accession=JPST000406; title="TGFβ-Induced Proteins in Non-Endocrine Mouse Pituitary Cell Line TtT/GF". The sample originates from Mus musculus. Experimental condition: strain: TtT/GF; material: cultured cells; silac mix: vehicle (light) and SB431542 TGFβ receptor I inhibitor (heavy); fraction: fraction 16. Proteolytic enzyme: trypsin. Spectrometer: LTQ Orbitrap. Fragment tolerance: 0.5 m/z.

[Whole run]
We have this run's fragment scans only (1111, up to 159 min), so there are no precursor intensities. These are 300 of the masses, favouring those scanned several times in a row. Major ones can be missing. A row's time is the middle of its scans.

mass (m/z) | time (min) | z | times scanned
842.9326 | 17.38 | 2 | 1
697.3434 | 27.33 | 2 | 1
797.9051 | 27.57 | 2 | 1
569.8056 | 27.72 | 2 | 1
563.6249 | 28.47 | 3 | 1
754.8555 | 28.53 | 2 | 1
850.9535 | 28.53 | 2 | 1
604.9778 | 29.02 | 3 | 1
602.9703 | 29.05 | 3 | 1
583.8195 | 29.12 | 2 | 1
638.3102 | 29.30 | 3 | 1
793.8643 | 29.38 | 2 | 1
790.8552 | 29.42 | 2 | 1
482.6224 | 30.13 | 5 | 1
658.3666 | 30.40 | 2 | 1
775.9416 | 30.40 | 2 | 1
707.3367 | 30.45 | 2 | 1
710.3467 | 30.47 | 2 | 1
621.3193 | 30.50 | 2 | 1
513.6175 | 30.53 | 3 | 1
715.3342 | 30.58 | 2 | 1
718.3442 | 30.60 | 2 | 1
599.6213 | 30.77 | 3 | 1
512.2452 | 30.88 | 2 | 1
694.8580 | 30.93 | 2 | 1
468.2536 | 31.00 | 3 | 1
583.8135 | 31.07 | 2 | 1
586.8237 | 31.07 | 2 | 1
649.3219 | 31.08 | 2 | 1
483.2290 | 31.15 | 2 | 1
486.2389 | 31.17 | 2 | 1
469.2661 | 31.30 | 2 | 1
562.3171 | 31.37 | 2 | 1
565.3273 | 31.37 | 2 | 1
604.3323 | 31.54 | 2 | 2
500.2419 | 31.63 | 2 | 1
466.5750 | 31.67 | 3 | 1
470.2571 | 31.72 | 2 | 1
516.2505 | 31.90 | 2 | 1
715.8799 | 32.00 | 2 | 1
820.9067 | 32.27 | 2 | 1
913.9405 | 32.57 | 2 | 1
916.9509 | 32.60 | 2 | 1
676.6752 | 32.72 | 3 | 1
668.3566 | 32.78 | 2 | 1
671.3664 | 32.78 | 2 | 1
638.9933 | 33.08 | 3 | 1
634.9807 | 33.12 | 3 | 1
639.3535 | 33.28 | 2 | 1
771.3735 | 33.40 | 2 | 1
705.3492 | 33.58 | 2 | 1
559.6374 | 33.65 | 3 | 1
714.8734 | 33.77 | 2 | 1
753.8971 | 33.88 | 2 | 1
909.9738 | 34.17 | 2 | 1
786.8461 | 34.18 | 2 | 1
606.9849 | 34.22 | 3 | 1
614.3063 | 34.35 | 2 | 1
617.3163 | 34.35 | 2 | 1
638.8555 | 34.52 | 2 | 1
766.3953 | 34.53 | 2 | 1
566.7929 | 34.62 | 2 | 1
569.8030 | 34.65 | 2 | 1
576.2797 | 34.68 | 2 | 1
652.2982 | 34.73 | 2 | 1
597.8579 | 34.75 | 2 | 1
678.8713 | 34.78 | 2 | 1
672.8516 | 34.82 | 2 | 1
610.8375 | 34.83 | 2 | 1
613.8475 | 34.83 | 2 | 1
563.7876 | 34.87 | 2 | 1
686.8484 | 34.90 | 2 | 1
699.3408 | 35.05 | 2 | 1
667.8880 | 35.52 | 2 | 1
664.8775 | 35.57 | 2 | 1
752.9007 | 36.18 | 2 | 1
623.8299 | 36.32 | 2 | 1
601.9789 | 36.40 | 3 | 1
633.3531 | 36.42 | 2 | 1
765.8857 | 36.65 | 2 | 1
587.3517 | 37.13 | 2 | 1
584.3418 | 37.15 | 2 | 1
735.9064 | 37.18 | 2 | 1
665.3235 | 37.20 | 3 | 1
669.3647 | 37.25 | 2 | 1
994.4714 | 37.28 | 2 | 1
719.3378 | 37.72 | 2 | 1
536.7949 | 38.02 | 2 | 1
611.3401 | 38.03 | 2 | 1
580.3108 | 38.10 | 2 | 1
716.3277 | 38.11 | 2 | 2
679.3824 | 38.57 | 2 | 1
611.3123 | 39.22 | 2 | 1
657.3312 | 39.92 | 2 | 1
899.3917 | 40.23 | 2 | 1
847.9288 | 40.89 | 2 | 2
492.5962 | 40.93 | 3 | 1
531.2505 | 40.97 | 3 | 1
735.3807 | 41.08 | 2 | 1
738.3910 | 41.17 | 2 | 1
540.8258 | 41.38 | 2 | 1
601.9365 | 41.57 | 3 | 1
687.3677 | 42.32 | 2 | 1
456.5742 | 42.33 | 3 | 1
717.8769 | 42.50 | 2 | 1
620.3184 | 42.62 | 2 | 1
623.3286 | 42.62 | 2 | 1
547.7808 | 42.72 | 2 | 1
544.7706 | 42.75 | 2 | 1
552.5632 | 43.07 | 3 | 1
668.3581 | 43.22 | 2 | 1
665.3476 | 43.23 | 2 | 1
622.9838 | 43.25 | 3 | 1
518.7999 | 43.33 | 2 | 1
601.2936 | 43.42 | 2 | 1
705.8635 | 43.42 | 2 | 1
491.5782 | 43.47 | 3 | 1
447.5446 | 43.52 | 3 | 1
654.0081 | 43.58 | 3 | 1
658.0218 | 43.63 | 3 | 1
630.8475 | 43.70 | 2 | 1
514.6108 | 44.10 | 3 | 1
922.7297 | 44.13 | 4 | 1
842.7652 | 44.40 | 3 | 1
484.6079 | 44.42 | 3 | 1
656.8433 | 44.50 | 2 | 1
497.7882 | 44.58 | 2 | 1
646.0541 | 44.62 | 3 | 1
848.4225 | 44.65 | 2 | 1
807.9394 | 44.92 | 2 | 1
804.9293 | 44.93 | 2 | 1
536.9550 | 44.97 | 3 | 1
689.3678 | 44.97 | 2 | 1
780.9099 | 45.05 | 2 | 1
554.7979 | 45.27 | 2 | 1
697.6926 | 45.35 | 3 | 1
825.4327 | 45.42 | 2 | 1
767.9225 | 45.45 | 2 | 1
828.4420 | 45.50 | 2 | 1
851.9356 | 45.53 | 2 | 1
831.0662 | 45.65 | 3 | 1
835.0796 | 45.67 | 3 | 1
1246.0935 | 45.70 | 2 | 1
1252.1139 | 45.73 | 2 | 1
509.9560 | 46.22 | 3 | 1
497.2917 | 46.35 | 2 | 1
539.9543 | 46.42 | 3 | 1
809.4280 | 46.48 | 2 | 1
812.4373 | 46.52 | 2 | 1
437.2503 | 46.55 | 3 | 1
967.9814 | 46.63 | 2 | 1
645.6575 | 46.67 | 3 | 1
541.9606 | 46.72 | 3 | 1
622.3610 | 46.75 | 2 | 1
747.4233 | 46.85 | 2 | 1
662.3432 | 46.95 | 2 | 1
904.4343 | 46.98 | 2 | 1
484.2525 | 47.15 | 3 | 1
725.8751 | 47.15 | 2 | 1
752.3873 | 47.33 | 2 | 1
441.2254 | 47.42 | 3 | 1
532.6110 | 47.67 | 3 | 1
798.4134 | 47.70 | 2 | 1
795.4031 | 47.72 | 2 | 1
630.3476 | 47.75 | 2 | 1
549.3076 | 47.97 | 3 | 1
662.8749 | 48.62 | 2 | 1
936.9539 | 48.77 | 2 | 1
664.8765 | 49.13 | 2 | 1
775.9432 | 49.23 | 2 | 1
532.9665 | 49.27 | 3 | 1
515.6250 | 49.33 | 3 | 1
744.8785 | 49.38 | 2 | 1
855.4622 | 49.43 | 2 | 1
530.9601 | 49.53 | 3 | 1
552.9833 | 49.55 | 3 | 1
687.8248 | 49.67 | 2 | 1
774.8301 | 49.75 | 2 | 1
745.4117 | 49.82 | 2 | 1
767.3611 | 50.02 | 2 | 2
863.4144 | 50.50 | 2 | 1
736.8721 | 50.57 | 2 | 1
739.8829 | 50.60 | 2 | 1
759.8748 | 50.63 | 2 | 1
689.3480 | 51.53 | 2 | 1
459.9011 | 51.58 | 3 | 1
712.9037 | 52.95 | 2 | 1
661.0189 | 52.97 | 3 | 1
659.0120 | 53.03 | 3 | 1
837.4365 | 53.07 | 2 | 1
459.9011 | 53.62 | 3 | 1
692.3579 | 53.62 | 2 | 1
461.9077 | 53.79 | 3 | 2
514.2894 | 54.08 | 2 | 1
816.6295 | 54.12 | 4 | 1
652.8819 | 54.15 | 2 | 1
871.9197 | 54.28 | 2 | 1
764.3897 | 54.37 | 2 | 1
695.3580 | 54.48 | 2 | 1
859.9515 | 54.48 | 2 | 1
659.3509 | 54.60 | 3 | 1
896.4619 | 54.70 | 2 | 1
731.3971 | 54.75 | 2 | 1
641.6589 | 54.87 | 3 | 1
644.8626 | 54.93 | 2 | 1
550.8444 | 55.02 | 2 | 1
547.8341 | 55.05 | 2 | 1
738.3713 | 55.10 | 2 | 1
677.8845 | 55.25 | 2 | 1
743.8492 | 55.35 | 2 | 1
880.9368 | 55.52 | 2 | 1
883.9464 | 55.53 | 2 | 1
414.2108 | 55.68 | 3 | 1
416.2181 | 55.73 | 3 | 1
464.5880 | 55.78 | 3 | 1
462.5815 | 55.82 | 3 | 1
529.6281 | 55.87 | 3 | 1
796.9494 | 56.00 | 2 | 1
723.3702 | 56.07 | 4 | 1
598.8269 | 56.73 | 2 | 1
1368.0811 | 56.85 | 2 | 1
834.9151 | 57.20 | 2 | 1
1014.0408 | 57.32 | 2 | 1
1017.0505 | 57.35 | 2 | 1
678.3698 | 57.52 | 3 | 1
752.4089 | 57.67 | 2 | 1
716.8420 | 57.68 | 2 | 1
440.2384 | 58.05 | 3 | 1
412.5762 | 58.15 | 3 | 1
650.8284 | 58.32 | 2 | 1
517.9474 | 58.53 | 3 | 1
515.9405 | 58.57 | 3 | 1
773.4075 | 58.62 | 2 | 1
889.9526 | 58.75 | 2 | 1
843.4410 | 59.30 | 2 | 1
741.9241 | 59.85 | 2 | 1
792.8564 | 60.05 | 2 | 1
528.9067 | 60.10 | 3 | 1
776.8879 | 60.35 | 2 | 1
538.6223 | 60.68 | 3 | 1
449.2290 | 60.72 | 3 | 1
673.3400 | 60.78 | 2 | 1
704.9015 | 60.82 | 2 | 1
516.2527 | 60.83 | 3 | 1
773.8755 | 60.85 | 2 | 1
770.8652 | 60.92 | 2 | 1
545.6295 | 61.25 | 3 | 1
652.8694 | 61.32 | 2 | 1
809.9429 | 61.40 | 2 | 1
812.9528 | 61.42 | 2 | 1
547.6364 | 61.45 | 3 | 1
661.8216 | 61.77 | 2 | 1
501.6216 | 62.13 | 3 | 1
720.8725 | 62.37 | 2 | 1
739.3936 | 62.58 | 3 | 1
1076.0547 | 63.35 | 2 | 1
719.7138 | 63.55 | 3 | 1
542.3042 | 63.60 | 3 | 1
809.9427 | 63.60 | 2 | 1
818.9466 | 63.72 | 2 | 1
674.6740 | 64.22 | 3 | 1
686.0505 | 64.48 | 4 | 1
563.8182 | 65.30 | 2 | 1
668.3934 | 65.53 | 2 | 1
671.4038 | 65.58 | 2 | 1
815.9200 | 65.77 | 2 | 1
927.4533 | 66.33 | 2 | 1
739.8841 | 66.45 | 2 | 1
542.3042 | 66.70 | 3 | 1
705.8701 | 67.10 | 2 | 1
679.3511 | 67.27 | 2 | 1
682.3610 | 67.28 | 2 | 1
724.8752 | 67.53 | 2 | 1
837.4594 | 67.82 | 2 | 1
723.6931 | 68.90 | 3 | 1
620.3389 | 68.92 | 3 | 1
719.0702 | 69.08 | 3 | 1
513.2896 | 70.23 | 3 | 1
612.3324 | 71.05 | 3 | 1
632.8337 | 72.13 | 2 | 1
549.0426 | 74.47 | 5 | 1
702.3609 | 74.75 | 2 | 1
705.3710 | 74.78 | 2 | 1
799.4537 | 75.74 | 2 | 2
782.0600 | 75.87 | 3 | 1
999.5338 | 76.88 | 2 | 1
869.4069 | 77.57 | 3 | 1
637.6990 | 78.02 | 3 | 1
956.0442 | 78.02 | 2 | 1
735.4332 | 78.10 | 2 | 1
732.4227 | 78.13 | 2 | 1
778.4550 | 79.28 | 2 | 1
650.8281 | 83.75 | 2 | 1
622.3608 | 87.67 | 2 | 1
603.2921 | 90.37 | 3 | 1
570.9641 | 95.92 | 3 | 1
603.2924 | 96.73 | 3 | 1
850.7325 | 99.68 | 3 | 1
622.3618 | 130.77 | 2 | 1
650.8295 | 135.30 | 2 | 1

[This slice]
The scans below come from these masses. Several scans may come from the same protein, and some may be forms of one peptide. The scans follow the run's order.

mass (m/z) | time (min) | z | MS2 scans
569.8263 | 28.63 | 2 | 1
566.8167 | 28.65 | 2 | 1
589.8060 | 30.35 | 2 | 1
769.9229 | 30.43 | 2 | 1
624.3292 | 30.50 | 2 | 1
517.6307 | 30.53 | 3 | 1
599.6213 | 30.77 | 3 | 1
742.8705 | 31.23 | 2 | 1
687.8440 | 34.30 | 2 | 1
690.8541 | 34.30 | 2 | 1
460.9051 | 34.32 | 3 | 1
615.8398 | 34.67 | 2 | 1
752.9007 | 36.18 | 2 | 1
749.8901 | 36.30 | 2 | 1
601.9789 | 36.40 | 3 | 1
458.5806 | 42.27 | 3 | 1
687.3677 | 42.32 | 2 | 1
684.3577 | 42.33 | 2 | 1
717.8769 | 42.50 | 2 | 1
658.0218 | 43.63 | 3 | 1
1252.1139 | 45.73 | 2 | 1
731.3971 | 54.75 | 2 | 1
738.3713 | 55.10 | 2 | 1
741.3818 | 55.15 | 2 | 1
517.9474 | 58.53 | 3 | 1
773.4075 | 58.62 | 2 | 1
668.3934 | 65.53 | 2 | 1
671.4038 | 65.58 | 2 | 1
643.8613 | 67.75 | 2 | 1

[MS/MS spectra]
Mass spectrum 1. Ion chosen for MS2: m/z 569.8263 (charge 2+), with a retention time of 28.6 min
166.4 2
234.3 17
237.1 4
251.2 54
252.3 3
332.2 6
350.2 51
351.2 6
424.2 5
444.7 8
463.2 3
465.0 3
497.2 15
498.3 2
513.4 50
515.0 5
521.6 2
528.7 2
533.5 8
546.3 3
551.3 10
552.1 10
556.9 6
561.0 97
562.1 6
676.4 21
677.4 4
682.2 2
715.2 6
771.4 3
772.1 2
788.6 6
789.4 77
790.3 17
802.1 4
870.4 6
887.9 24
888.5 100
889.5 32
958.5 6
Matches: {"IHVIDHSGVR(+6)": "99%"}
Ions assigned:
m/z 424.2: y4
m/z 676.4: y6
m/z 789.4: y7
m/z 888.5: y8
m/z 444.7: y8^2+
m/z 513.4: y9^2+
m/z 251.2: b2
m/z 350.2: b3
m/z 463.2: b4
m/z 958.5: b9
m/z 771.4: y7-H2O
m/z 870.4: y8-H2O
m/z 332.2: b3-H2O
m/z 561.0: p-H2O^2+
m/z 351.2: b3 13C
m/z 677.4: y6 13C
m/z 790.3: y7 13C
m/z 889.5: y8 13C

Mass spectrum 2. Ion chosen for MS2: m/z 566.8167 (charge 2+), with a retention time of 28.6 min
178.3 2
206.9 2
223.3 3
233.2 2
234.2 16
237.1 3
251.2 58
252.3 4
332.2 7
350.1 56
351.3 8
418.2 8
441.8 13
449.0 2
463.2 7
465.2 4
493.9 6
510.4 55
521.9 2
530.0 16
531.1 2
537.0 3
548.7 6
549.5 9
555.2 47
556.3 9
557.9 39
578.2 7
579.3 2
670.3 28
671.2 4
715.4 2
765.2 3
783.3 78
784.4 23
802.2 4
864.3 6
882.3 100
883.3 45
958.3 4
Compared with scan 1, this peptide measures about 6.02 Da lighter. Recurring here: that scan's b2, b3, b4 and b9. Shifted by that mass, divided by the ion's charge: scan 1's y4 to 418.2, y6 to 670.3, y7 to 783.3, y8 to 882.3, y8^2+ to 441.8.
Matches: {"IHVIDHSGVR": "99%"}
Ions assigned:
m/z 418.2: y4
m/z 555.2: y5
m/z 670.3: y6
m/z 783.3: y7
m/z 882.3: y8
m/z 441.8: y8^2+
m/z 510.4: y9^2+
m/z 251.2: b2
m/z 350.1: b3
m/z 463.2: b4
m/z 578.2: b5
m/z 715.4: b6
m/z 802.2: b7
m/z 958.3: b9
m/z 765.2: y7-H2O
m/z 864.3: y8-H2O
m/z 233.2: b2-H2O
m/z 332.2: b3-H2O
m/z 557.9: p-H2O^2+
m/z 351.3: b3 13C
m/z 556.3: y5 13C
m/z 579.3: b5 13C
m/z 671.2: y6 13C
m/z 883.3: y8 13C

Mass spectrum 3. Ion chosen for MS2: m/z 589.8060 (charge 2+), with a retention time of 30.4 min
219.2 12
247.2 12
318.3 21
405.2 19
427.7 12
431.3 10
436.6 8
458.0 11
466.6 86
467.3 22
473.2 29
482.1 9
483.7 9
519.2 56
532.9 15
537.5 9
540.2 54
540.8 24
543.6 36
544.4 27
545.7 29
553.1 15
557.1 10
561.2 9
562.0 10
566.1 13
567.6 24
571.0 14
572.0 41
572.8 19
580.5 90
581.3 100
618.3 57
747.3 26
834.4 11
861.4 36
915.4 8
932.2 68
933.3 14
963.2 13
Matches: {"VFANEVNSHR(+6)": "99%"}
Ions assigned:
m/z 405.2: y3
m/z 519.2: y4
m/z 618.3: y5
m/z 747.3: y6
m/z 861.4: y7
m/z 431.3: y7^2+
m/z 932.2: y8
m/z 466.6: y8^2+
m/z 540.2: y9^2+
m/z 247.2: b2
m/z 561.2: b5
m/z 915.4: y8-NH3
m/z 219.2: a2
m/z 580.5: p-H2O^2+
m/z 933.3: y8 13C

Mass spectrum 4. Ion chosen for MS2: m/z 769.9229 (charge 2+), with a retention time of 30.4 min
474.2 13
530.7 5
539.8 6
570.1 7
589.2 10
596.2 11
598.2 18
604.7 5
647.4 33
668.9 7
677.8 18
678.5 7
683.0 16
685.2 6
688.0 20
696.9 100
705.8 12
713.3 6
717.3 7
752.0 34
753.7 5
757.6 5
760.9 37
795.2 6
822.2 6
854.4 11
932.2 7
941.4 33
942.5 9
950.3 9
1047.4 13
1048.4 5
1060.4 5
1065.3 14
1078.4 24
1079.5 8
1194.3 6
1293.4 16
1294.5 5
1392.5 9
Matches: {"LAYLHSHKDEVVK": "99%"}
Ions assigned:
m/z 474.2: y4
m/z 589.2: y5
m/z 717.3: y6
m/z 854.4: y7
m/z 941.4: y8
m/z 1078.4: y9
m/z 539.8: y9^2+
m/z 596.2: y10^2+
m/z 677.8: y11^2+
m/z 713.3: y12^2+
m/z 598.2: b5
m/z 685.2: b6
m/z 822.2: b7
m/z 950.3: b8
m/z 1065.3: b9
m/z 1194.3: b10
m/z 1293.4: b11
m/z 647.4: b11^2+
m/z 1392.5: b12
m/z 696.9: b12^2+
m/z 1060.4: y9-H2O
m/z 530.7: y9-H2O^2+
m/z 668.9: y11-H2O^2+
m/z 932.2: b8-H2O
m/z 1047.4: b9-H2O
m/z 570.1: a5
m/z 760.9: p-H2O^2+
m/z 942.5: y8 13C
m/z 1079.5: y9 13C
m/z 1294.5: b11 13C

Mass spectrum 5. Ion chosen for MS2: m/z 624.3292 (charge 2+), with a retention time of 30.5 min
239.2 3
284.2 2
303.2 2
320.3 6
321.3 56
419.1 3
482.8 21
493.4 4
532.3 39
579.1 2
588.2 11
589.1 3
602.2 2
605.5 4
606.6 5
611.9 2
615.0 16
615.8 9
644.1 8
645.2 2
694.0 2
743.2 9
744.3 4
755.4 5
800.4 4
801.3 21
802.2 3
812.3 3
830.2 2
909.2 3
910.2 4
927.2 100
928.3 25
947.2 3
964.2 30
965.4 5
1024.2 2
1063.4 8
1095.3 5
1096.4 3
Matches: {"ALVYGNHGDPAK(+6)": "99%"}
Ions assigned:
m/z 321.3: y3
m/z 493.4: y5
m/z 801.3: y8
m/z 964.2: y9
m/z 482.8: y9^2+
m/z 1063.4: y10
m/z 532.3: y10^2+
m/z 284.2: b3
m/z 755.4: b7
m/z 812.3: b8
m/z 927.2: b9
m/z 1024.2: b10
m/z 1095.3: b11
m/z 303.2: y3-H2O
m/z 947.2: y9-NH3
m/z 909.2: b9-H2O
m/z 910.2: b9-NH3
m/z 615.0: p-H2O^2+
m/z 802.2: y8 13C
m/z 928.3: b9 13C
m/z 965.4: y9 13C
m/z 1096.4: b11 13C

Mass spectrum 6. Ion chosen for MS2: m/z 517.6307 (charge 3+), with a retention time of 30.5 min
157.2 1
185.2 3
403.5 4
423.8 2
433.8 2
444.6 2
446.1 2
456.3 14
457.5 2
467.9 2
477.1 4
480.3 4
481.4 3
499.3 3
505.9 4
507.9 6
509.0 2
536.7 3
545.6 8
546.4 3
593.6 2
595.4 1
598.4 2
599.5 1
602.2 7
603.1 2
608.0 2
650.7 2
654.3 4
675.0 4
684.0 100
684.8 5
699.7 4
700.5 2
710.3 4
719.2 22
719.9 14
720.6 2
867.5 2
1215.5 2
Relative to scan 4, the neutral mass is about 12.04 Da heavier. Moved by the same mass, divided by the ion's charge: that scan's y9^2+ to 545.6, y10^2+ to 602.2, y11^2+ to 684.0, y12^2+ to 719.2.
Matches: {"LAYLHSHK(+6)DEVVK(+6)": "99%"}
Ions assigned:
m/z 480.3: y4
m/z 595.4: y5
m/z 477.1: y8^2+
m/z 545.6: y9^2+
m/z 602.2: y10^2+
m/z 684.0: y11^2+
m/z 456.3: y11^3+
m/z 719.2: y12^2+
m/z 185.2: b2
m/z 675.0: y11-H2O^2+
m/z 710.3: y12-H2O^2+

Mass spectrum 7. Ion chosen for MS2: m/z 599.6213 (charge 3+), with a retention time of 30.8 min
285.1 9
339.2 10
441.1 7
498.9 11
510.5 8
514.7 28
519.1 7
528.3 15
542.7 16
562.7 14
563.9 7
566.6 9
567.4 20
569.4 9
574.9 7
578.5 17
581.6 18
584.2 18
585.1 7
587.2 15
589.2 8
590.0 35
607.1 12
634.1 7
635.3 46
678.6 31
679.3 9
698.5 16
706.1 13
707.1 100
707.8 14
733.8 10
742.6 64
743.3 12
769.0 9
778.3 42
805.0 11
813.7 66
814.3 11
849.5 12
Matches: {"VAAAAGSGPSPPC(cam)SPGHDR(+6)": "99%"}
Ions assigned:
m/z 587.2: y5
m/z 514.7: y9^2+
m/z 607.1: y11^2+
m/z 635.3: y12^2+
m/z 678.6: y13^2+
m/z 707.1: y14^2+
m/z 778.3: y16^2+
m/z 813.7: y17^2+
m/z 849.5: y18^2+
m/z 441.1: b6
m/z 528.3: b7
m/z 562.7: b13^2+
m/z 698.5: y14-H2O^2+
m/z 567.4: b8-H2O
m/z 742.6: b17-H2O^2+ or y15^2+

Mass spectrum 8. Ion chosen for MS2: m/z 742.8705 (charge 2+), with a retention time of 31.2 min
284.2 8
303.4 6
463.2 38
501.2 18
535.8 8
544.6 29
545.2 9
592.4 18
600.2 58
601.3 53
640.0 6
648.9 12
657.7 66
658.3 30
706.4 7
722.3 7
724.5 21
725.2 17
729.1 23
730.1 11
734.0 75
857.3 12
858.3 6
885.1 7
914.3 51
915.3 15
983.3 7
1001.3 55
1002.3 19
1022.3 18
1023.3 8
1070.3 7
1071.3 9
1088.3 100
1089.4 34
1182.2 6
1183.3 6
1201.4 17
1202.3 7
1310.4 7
Matches: {"AVLLSSGQEHC(cam)QR": "99%"}
Ions assigned:
m/z 463.2: y3
m/z 600.2: y4
m/z 729.1: y5
m/z 857.3: y6
m/z 914.3: y7
m/z 1001.3: y8
m/z 501.2: y8^2+
m/z 1088.3: y9
m/z 544.6: y9^2+
m/z 1201.4: y10
m/z 657.7: y11^2+
m/z 284.2: b3
m/z 1022.3: b10
m/z 1310.4: b12
m/z 983.3: y8-H2O
m/z 1070.3: y9-H2O
m/z 1071.3: y9-NH3
m/z 535.8: y9-H2O^2+
m/z 648.9: y11-H2O^2+
m/z 734.0: p-H2O^2+
m/z 730.1: y5 13C
m/z 858.3: y6 13C
m/z 915.3: y7 13C
m/z 1002.3: y8 13C
m/z 1023.3: b10 13C
m/z 1089.4: y9 13C
m/z 1202.3: y10 13C

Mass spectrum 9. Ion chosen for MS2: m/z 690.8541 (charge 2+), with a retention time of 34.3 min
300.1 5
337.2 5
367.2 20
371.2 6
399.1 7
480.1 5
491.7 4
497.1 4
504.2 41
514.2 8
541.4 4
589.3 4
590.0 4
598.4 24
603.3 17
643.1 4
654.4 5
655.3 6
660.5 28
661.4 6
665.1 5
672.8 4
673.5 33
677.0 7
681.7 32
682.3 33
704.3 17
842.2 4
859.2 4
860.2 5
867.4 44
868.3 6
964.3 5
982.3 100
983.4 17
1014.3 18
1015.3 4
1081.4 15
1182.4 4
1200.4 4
Matches: {"ANNVDYTVHSVR(+6)": "99%"}
Ions assigned:
m/z 367.2: y3
m/z 504.2: y4
m/z 603.3: y5
m/z 704.3: y6
m/z 867.4: y7
m/z 982.3: y8
m/z 491.7: y8^2+
m/z 1081.4: y9
m/z 541.4: y9^2+
m/z 598.4: y10^2+
m/z 655.3: y11^2+
m/z 300.1: b3
m/z 399.1: b4
m/z 514.2: b5
m/z 1014.3: b9
m/z 1200.4: b11
m/z 589.3: y10-H2O^2+
m/z 497.1: b5-NH3
m/z 371.2: a4
m/z 681.7: p-H2O^2+
m/z 868.3: y7 13C
m/z 983.4: y8 13C
m/z 1015.3: b9 13C

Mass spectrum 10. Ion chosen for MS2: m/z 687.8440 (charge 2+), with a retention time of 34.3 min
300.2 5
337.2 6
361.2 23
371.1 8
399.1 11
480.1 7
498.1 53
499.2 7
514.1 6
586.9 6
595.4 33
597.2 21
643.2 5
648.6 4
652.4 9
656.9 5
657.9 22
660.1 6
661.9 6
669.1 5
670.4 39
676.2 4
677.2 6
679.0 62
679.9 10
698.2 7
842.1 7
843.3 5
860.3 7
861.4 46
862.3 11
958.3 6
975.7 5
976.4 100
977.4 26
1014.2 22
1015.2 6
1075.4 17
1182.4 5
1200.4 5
Relative to scan 9, the neutral mass is about 6.02 Da lighter. The peaks in common include scan 9's b4, b5, b9 and b11. Moved by the same mass: scan 9's y3 to 361.2, y4 to 498.1, y5 to 597.2, y6 to 698.2, y7 to 861.4.
Matches: {"ANNVDYTVHSVR": "99%"}
Ions assigned:
m/z 361.2: y3
m/z 498.1: y4
m/z 597.2: y5
m/z 698.2: y6
m/z 861.4: y7
m/z 976.4: y8
m/z 1075.4: y9
m/z 595.4: y10^2+
m/z 652.4: y11^2+
m/z 399.1: b4
m/z 514.1: b5
m/z 677.2: b6
m/z 1014.2: b9
m/z 1200.4: b11
m/z 480.1: y4-H2O
m/z 958.3: y8-H2O
m/z 643.2: y11-H2O^2+
m/z 660.1: b6-NH3
m/z 860.3: b8-NH3
m/z 1182.4: b11-H2O
m/z 371.1: a4
m/z 679.0: p-H2O^2+
m/z 499.2: y4 13C
m/z 862.3: y7 13C
m/z 977.4: y8 13C
m/z 1015.2: b9 13C

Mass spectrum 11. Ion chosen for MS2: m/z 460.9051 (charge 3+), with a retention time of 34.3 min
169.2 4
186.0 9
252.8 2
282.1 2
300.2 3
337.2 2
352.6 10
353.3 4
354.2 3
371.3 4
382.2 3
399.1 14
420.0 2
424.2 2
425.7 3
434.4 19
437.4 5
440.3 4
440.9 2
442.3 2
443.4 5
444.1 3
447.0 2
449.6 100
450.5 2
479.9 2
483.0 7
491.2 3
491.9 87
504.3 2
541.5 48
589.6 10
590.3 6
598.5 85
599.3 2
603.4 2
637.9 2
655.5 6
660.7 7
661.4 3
The same neutral mass as scan 9, in a different charge state and at about the same time. The peaks in common include that scan's b3, b4, y4, y8^2+, y9^2+, y10^2+ and y11^2+.
Matches: {"ANNVDYTVHSVR(+6)": "99%"}
Ions assigned:
m/z 504.3: y4
m/z 352.6: y6^2+
m/z 434.4: y7^2+
m/z 491.9: y8^2+
m/z 541.5: y9^2+
m/z 598.5: y10^2+
m/z 655.5: y11^2+
m/z 186.0: b2
m/z 300.2: b3
m/z 399.1: b4
m/z 382.2: b4-NH3
m/z 589.6: y10-H2O^2+ or y10-NH3^2+

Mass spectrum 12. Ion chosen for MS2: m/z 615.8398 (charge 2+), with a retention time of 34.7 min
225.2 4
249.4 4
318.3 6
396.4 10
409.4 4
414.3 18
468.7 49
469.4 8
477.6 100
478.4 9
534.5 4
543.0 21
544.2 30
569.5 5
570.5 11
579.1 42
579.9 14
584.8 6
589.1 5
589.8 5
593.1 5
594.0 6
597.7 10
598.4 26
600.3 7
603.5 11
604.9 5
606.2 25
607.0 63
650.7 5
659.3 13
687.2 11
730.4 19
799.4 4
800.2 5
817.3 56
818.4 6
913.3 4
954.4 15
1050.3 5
Matches: {"YIHSADIIHR(+6)": "99%"}
Ions assigned:
m/z 318.3: y2
m/z 544.2: y4
m/z 659.3: y5
m/z 730.4: y6
m/z 817.3: y7
m/z 409.4: y7^2+
m/z 954.4: y8
m/z 477.6: y8^2+
m/z 534.5: y9^2+
m/z 414.3: b3
m/z 687.2: b6
m/z 913.3: b8
m/z 1050.3: b9
m/z 799.4: y7-H2O
m/z 468.7: y8-H2O^2+
m/z 396.4: b3-H2O
m/z 607.0: p-H2O^2+
m/z 818.4: y7 13C

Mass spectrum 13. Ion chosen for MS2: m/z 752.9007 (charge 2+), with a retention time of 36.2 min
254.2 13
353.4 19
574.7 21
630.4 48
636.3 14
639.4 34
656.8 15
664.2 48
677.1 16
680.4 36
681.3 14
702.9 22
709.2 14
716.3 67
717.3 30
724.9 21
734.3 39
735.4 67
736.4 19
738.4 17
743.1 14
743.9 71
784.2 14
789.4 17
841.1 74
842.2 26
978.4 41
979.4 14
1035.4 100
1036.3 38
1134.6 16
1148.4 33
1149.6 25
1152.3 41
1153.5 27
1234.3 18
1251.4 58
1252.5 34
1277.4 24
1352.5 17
Matches: {"VQELGHGC(cam)SALVTK(+6)": "99%"}
Ions assigned:
m/z 784.2: y7
m/z 841.1: y8
m/z 978.4: y9
m/z 1035.4: y10
m/z 1148.4: y11
m/z 574.7: y11^2+
m/z 1277.4: y12
m/z 639.4: y12^2+
m/z 664.2: b6
m/z 1152.3: b11
m/z 1251.4: b12
m/z 1352.5: b13
m/z 1234.3: b12-NH3
m/z 636.3: a6
m/z 743.9: p-H2O^2+
m/z 842.2: y8 13C
m/z 979.4: y9 13C
m/z 1036.3: y10 13C
m/z 1149.6: y11 13C
m/z 1153.5: b11 13C
m/z 1252.5: b12 13C

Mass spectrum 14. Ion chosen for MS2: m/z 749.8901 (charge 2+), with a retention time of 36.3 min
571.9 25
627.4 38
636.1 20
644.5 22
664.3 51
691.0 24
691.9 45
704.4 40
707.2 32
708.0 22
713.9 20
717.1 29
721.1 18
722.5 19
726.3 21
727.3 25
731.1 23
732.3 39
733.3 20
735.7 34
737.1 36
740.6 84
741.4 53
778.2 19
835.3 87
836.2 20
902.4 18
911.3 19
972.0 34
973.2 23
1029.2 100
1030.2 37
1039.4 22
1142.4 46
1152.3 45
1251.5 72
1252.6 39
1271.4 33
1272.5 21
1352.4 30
Relative to scan 13, the neutral mass is about 6.02 Da lighter. Recurring here: that scan's b6, b11, b12 and b13. Moved by the same mass: scan 13's y7 to 778.2, y8 to 835.3, y9 to 972.0, y10 to 1029.2, y11 to 1142.4.
Matches: {"VQELGHGC(cam)SALVTK": "99%"}
Ions assigned:
m/z 778.2: y7
m/z 835.3: y8
m/z 972.0: y9
m/z 1029.2: y10
m/z 1142.4: y11
m/z 571.9: y11^2+
m/z 1271.4: y12
m/z 664.3: b6
m/z 721.1: b7
m/z 1039.4: b10
m/z 1152.3: b11
m/z 1251.5: b12
m/z 1352.4: b13
m/z 636.1: a6 or y12^2+
m/z 740.6: p-H2O^2+
m/z 836.2: y8 13C
m/z 973.2: y9 13C
m/z 1030.2: y10 13C
m/z 1252.6: b12 13C
m/z 1272.5: y12 13C

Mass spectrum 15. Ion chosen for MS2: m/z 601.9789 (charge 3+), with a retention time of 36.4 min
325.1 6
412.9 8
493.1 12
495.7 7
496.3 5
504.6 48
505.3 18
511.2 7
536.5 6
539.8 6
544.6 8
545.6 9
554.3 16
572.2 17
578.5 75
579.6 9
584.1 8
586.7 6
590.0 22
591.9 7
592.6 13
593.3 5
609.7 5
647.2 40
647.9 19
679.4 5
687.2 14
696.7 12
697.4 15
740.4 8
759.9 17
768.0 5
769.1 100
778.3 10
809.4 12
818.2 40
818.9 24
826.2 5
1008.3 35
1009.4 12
Matches: {"APVGSVVSVPSHSSASSDK(+6)": "99%"}
Ions assigned:
m/z 687.2: y7
m/z 412.9: y8^2+
m/z 1008.3: y10
m/z 504.6: y10^2+
m/z 554.3: y11^2+
m/z 647.2: y13^2+
m/z 696.7: y14^2+
m/z 740.4: y15^2+
m/z 818.2: y17^2+
m/z 578.5: y18^3+
m/z 325.1: b4
m/z 511.2: b6
m/z 697.4: b8
m/z 826.2: b18^2+
m/z 495.7: y10-H2O^2+
m/z 809.4: y17-H2O^2+
m/z 493.1: b6-H2O
m/z 778.3: b9-H2O
m/z 759.9: b17-H2O^2+ or y16-H2O^2+
m/z 769.1: y16^2+ or b17^2+
m/z 1009.4: y10 13C

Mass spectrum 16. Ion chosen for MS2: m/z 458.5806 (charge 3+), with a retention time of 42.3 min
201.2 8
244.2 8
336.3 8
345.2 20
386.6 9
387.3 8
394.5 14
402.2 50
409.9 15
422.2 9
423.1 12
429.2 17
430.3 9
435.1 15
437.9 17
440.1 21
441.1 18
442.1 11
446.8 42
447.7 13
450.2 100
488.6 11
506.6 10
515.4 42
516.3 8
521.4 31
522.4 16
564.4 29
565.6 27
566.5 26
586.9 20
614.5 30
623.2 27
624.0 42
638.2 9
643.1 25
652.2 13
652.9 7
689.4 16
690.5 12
Matches: {"AGDTILNSNHIGR(+6)": "99%"}
Ions assigned:
m/z 689.4: y6
m/z 402.2: y7^2+
m/z 515.4: y9^2+
m/z 652.2: y12^2+
m/z 244.2: b3
m/z 386.6: b8^2+
m/z 336.3: y6-H2O^2+
m/z 345.2: b4 or y6^2+

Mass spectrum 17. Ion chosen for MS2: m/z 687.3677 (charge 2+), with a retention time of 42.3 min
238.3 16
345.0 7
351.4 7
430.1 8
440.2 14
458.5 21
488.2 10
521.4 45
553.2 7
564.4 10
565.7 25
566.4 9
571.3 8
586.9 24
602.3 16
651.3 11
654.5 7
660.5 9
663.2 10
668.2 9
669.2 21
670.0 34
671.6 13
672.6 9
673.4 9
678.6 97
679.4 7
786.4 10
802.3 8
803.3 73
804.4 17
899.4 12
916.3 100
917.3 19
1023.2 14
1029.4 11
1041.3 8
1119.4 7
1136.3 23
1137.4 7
Matches: {"AGDTILNSNHIGR(+6)": "99%"}
Ions assigned:
m/z 238.3: y2
m/z 351.4: y3
m/z 488.2: y4
m/z 602.3: y5
m/z 803.3: y7
m/z 916.3: y8
m/z 1029.4: y9
m/z 565.7: y10^2+
m/z 345.0: b4
m/z 571.3: b6
m/z 1023.2: b10
m/z 1136.3: b11
m/z 899.4: y8-NH3
m/z 440.2: b5-H2O
m/z 553.2: b6-H2O
m/z 668.2: b7-NH3
m/z 1119.4: b11-NH3
m/z 430.1: a5
m/z 678.6: p-H2O^2+
m/z 804.4: y7 13C
m/z 917.3: y8 13C
m/z 1137.4: b11 13C

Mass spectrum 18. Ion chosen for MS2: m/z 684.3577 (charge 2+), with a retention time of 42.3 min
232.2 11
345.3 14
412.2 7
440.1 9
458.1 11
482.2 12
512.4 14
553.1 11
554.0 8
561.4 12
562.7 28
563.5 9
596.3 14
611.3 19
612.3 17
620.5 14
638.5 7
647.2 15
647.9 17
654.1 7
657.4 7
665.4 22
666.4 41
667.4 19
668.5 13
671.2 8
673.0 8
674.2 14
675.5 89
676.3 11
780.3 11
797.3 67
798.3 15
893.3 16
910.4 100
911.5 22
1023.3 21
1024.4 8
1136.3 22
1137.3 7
Compared with scan 17, this peptide measures about 6.02 Da lighter. The peaks in common include scan 17's b11. Moved by the same mass: that scan's y2 to 232.2, y3 to 345.3, y4 to 482.2, y5 to 596.3, y7 to 797.3.
Matches: {"AGDTILNSNHIGR": "99%"}
Ions assigned:
m/z 232.2: y2
m/z 345.3: y3
m/z 482.2: y4
m/z 596.3: y5
m/z 797.3: y7
m/z 910.4: y8
m/z 562.7: y10^2+
m/z 620.5: y11^2+
m/z 458.1: b5
m/z 1136.3: b11
m/z 780.3: y7-NH3
m/z 440.1: b5-H2O
m/z 553.1: b6-H2O
m/z 657.4: a7
m/z 512.4: y9^2+ or b10^2+
m/z 1023.3: b10 or y9
m/z 675.5: p-H2O^2+
m/z 798.3: y7 13C
m/z 911.5: y8 13C
m/z 1137.3: b11 13C

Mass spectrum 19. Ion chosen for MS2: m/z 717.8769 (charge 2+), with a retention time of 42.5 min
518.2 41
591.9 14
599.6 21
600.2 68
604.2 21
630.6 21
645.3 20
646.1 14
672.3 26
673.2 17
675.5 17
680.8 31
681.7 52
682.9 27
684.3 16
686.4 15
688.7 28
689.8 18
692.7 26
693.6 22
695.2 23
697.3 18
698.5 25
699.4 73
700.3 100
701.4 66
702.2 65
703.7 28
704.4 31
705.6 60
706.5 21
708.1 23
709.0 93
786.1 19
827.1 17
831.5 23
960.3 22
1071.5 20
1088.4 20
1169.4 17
Matches: {"AFQQEISLNHNK(+6)": "45%"}
Ions assigned:
m/z 518.2: y4
m/z 831.5: y7
m/z 960.3: y8
m/z 1088.4: y9
m/z 604.2: b5
m/z 1071.5: y9-NH3
m/z 709.0: p-H2O^2+

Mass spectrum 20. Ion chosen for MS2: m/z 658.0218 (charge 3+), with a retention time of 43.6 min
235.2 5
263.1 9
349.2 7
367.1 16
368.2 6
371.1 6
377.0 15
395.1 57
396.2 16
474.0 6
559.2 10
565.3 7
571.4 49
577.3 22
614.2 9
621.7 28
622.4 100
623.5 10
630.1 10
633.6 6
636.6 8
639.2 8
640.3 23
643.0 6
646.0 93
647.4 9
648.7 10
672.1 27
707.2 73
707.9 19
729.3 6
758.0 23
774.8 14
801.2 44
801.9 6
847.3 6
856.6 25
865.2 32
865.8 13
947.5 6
Matches: {"LEQSTAVPAQPHWDK(+6)PR(+6)": "90%"}
Ions assigned:
m/z 947.5: y7
m/z 622.4: y10^2+
m/z 672.1: y11^2+
m/z 707.2: y12^2+
m/z 758.0: y13^2+
m/z 801.2: y14^2+
m/z 865.2: y15^2+
m/z 577.3: y15^3+
m/z 371.1: b3
m/z 559.2: b5
m/z 729.3: b7
m/z 856.6: y15-H2O^2+
m/z 630.1: b6 or b12^2+

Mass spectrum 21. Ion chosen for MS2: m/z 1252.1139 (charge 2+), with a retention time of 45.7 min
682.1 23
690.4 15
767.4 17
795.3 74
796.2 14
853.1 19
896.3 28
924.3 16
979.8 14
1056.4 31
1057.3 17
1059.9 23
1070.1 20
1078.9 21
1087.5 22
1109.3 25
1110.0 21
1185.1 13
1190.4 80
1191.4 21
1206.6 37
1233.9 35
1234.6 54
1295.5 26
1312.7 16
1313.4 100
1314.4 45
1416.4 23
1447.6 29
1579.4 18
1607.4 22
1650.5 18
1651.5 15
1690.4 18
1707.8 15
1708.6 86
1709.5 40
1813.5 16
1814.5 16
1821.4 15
Matches: {"VGEVC(cam)HITC(cam)K(+6)PEYAYGAAGSPPK(+6)": "99%"}
Ions assigned:
m/z 690.4: y8
m/z 853.1: y9
m/z 924.3: y10
m/z 1087.5: y11
m/z 1313.4: y13
m/z 1447.6: y14
m/z 1607.4: y15
m/z 1708.6: y16
m/z 979.8: y18^2+
m/z 1059.9: y19^2+
m/z 1109.3: y20^2+
m/z 682.1: b6
m/z 795.3: b7
m/z 896.3: b8
m/z 1056.4: b9
m/z 1190.4: b10
m/z 1416.4: b12
m/z 1579.4: b13
m/z 1650.5: b14
m/z 1813.5: b15
m/z 1078.9: b20^2+
m/z 1295.5: y13-H2O
m/z 767.4: a7
m/z 796.2: b7 13C
m/z 1057.3: b9 13C
m/z 1191.4: b10 13C
m/z 1314.4: y13 13C
m/z 1651.5: b14 13C
m/z 1709.5: y16 13C
m/z 1814.5: b15 13C

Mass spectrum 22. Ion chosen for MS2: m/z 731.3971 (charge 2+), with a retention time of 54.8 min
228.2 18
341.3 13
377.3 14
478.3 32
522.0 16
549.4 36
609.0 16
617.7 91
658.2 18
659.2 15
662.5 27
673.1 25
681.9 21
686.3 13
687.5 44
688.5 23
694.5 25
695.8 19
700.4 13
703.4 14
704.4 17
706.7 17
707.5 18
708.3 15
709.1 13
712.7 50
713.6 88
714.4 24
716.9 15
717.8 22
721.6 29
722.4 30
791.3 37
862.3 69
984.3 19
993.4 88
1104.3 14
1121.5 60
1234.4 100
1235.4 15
Matches: {"VQLQMAELATSHK(+6)": "99%"}
Ions assigned:
m/z 377.3: y3
m/z 478.3: y4
m/z 549.4: y5
m/z 662.5: y6
m/z 791.3: y7
m/z 862.3: y8
m/z 993.4: y9
m/z 1121.5: y10
m/z 1234.4: y11
m/z 617.7: y11^2+
m/z 681.9: y12^2+
m/z 228.2: b2
m/z 341.3: b3
m/z 984.3: b9
m/z 609.0: y11-H2O^2+
m/z 722.4: p-H2O^2+
m/z 1235.4: y11 13C

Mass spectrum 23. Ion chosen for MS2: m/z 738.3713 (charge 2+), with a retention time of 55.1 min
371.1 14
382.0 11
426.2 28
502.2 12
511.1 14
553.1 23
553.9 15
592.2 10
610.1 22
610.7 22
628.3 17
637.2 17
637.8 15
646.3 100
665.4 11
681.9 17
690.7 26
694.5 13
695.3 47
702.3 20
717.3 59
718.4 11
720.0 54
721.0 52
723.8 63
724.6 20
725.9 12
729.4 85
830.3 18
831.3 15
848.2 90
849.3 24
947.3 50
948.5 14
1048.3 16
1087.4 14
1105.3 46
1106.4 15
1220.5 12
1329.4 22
Matches: {"LAADGTVMNTFAHK": "99%"}
Ions assigned:
m/z 502.2: y4
m/z 717.3: y6
m/z 848.2: y7
m/z 947.3: y8
m/z 1048.3: y9
m/z 1105.3: y10
m/z 553.1: y10^2+
m/z 1220.5: y11
m/z 610.7: y11^2+
m/z 646.3: y12^2+
m/z 681.9: y13^2+
m/z 371.1: b4
m/z 1329.4: b13
m/z 665.4: b13^2+
m/z 830.3: y7-H2O
m/z 1087.4: y10-H2O
m/z 637.2: y12-H2O^2+
m/z 511.1: b6-H2O
m/z 610.1: b7-H2O
m/z 729.4: p-H2O^2+
m/z 718.4: y6 13C
m/z 849.3: y7 13C
m/z 948.5: y8 13C
m/z 1106.4: y10 13C

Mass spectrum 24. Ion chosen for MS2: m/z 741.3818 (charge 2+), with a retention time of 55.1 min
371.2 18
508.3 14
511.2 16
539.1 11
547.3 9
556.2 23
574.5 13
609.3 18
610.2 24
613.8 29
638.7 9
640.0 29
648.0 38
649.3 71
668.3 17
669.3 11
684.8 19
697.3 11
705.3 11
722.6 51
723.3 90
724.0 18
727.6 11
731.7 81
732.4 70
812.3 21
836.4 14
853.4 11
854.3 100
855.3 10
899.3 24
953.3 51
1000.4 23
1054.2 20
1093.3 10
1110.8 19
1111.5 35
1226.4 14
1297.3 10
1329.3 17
Compared with scan 23, this peptide measures about 6.02 Da heavier. Recurring here: that scan's b4 and b13. Shifted by that mass: that scan's y4 to 508.3, y6 to 723.3, y7 to 854.3, y8 to 953.3, y9 to 1054.2.
Matches: {"LAADGTVMNTFAHK(+6)": "99%"}
Ions assigned:
m/z 508.3: y4
m/z 609.3: y5
m/z 723.3: y6
m/z 854.3: y7
m/z 953.3: y8
m/z 1054.2: y9
m/z 1111.5: y10
m/z 556.2: y10^2+
m/z 1226.4: y11
m/z 613.8: y11^2+
m/z 1297.3: y12
m/z 649.3: y12^2+
m/z 684.8: y13^2+
m/z 371.2: b4
m/z 1329.3: b13
m/z 705.3: y6-H2O
m/z 836.4: y7-H2O
m/z 511.2: b6-H2O
m/z 610.2: b7-H2O
m/z 732.4: p-H2O^2+

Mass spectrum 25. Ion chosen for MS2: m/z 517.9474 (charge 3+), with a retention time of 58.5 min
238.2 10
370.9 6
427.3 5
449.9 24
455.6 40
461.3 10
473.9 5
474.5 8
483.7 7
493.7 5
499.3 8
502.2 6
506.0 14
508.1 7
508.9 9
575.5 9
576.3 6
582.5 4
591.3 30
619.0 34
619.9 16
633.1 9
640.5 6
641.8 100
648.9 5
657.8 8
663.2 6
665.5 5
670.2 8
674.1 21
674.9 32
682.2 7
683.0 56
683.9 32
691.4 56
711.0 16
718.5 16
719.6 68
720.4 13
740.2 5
Matches: {"LGVTNTIISHYDGR(+6)": "99%"}
Ions assigned:
m/z 238.2: y2
m/z 427.3: y7^2+
m/z 483.7: y8^2+
m/z 641.8: y11^2+
m/z 691.4: y12^2+
m/z 461.3: y12^3+
m/z 719.6: y13^2+
m/z 657.8: b12^2+
m/z 499.3: y4-NH3
m/z 633.1: y11-H2O^2+
m/z 711.0: y13-H2O^2+
m/z 591.3: y10^2+ or b11-H2O^2+

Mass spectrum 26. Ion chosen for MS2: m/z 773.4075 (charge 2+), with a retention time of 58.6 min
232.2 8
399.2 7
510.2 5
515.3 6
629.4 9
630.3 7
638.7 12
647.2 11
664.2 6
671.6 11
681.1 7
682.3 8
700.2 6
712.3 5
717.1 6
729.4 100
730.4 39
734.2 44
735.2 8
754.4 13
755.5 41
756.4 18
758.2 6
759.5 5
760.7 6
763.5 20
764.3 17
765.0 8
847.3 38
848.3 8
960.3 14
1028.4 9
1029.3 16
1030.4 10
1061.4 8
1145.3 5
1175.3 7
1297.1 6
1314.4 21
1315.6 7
Matches: {"LGVTNTIISHYDGR": "99%"}
Ions assigned:
m/z 232.2: y2
m/z 510.2: y4
m/z 647.2: y5
m/z 734.2: y6
m/z 847.3: y7
m/z 960.3: y8
m/z 1061.4: y9
m/z 638.7: y11^2+
m/z 682.3: b7-NH3
m/z 735.2: y6 13C
m/z 848.3: y7 13C

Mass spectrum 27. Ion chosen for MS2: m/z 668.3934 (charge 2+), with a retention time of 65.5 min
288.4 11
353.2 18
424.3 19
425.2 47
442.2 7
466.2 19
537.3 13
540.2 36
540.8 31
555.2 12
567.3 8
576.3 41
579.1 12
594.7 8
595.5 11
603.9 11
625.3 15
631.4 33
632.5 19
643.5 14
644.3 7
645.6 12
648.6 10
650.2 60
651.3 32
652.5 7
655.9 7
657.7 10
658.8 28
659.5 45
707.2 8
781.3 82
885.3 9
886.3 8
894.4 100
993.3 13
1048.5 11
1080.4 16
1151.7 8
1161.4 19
Matches: {"ALASVLLQDHIR": "99%"}
Ions assigned:
m/z 425.2: y3
m/z 540.2: y4
m/z 781.3: y6
m/z 894.4: y7
m/z 993.3: y8
m/z 1080.4: y9
m/z 540.8: y9^2+
m/z 1151.7: y10
m/z 576.3: y10^2+
m/z 442.2: b5
m/z 555.2: b6
m/z 1048.5: b10
m/z 1161.4: b11
m/z 567.3: y10-H2O^2+
m/z 537.3: b6-H2O
m/z 659.5: p-H2O^2+

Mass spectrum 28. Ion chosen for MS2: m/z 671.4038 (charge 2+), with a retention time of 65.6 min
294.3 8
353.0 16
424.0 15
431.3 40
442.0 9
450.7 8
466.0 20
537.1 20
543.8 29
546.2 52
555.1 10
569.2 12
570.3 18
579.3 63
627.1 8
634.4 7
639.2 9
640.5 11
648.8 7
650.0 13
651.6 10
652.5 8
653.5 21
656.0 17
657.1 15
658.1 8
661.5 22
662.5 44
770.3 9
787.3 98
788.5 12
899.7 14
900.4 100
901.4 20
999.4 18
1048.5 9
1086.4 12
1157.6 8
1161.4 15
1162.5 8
Relative to scan 27, the neutral mass is about 6.02 Da heavier. Recurring here: that scan's b5, b6, b10 and b11. Shifted by that mass: scan 27's y3 to 431.3, y4 to 546.2, y6 to 787.3, y7 to 900.4, y8 to 999.4.
Matches: {"ALASVLLQDHIR(+6)": "99%"}
Ions assigned:
m/z 294.3: y2
m/z 431.3: y3
m/z 546.2: y4
m/z 787.3: y6
m/z 900.4: y7
m/z 450.7: y7^2+
m/z 999.4: y8
m/z 1086.4: y9
m/z 543.8: y9^2+
m/z 1157.6: y10
m/z 579.3: y10^2+
m/z 442.0: b5
m/z 555.1: b6
m/z 1048.5: b10
m/z 1161.4: b11
m/z 770.3: y6-NH3
m/z 424.0: b5-H2O
m/z 537.1: b6-H2O
m/z 662.5: p-H2O^2+
m/z 788.5: y6 13C
m/z 901.4: y7 13C
m/z 1162.5: b11 13C

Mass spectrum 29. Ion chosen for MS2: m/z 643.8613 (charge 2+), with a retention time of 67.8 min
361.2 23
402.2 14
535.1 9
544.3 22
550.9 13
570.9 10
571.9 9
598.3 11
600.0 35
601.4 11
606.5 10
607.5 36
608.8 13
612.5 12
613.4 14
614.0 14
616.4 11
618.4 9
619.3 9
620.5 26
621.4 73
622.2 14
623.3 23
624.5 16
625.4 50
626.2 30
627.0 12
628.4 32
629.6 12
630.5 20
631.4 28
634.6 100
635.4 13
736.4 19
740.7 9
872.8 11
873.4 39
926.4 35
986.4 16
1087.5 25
Matches: {"AQTLHLFDTLK": "99%"}
Ions assigned:
m/z 361.2: y3
m/z 623.3: y5
m/z 736.4: y6
m/z 873.4: y7
m/z 986.4: y8
m/z 1087.5: y9
m/z 544.3: y9^2+
m/z 926.4: b8
m/z 570.9: b10^2+
m/z 634.6: p-H2O^2+

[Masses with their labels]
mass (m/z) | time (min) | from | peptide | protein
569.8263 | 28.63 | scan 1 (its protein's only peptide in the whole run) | IHVIDHSGVR(+6) | Tbcb (rests on one peptide)
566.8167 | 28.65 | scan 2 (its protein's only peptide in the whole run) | IHVIDHSGVR | Tbcb (rests on one peptide)
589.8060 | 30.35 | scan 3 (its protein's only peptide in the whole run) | VFANEVNSHR(+6) | Dst (rests on one peptide)
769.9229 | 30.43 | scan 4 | LAYLHSHKDEVVK | Iqgap1
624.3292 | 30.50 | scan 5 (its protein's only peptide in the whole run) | ALVYGNHGDPAK(+6) | Mecr (rests on one peptide)
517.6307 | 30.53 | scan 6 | LAYLHSHK(+6)DEVVK(+6) | Iqgap1
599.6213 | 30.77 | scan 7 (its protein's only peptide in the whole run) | VAAAAGSGPSPPC(cam)SPGHDR(+6) | Pi4k2a (rests on one peptide)
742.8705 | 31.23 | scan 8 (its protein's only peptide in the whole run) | AVLLSSGQEHC(cam)QR | Itga11 (rests on one peptide)
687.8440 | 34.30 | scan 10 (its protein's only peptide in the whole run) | ANNVDYTVHSVR | Tpp2 (rests on one peptide)
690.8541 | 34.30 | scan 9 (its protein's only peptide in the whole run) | ANNVDYTVHSVR(+6) | Tpp2 (rests on one peptide)
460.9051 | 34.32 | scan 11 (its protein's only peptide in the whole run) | ANNVDYTVHSVR(+6) | Tpp2 (rests on one peptide)
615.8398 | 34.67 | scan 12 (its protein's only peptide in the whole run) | YIHSADIIHR(+6) | Mapk14 (rests on one peptide)
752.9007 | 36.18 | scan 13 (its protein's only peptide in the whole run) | VQELGHGC(cam)SALVTK(+6) | Tln1 (rests on one peptide)
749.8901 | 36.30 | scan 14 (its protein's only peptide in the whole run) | VQELGHGC(cam)SALVTK | Tln1 (rests on one peptide)
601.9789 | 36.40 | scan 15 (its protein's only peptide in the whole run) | APVGSVVSVPSHSSASSDK(+6) | Agfg1 (rests on one peptide)
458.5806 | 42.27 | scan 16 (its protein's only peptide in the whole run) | AGDTILNSNHIGR(+6) | Mrpl2 (rests on one peptide)
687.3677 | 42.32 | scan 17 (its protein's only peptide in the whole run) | AGDTILNSNHIGR(+6) | Mrpl2 (rests on one peptide)
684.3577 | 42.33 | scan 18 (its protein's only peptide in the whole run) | AGDTILNSNHIGR | Mrpl2 (rests on one peptide)
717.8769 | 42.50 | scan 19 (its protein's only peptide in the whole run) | AFQQEISLNHNK(+6) (only a guess) | Syne1, if the peptide is right (rests on one peptide)
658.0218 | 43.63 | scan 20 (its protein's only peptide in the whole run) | LEQSTAVPAQPHWDK(+6)PR(+6) | Pitrm1 (rests on one peptide)
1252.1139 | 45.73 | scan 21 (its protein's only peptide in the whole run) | VGEVC(cam)HITC(cam)K(+6)PEYAYGAAGSPPK(+6) | Fkbp4 (rests on one peptide)
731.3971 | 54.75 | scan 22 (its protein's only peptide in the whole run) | VQLQMAELATSHK(+6) | Rabep2 (rests on one peptide)
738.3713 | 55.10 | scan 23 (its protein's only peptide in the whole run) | LAADGTVMNTFAHK | Hspb7 (rests on one peptide)
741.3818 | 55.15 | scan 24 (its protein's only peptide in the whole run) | LAADGTVMNTFAHK(+6) | Hspb7 (rests on one peptide)
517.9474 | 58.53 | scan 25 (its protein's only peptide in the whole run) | LGVTNTIISHYDGR(+6) | Nop2 (rests on one peptide)
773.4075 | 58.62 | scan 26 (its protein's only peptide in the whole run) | LGVTNTIISHYDGR | Nop2 (rests on one peptide)
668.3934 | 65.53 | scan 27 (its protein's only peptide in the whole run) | ALASVLLQDHIR | Atl3 (rests on one peptide)
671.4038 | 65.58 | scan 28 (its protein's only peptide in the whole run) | ALASVLLQDHIR(+6) | Atl3 (rests on one peptide)
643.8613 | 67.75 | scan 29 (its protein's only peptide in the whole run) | AQTLHLFDTLK | Nbas (rests on one peptide)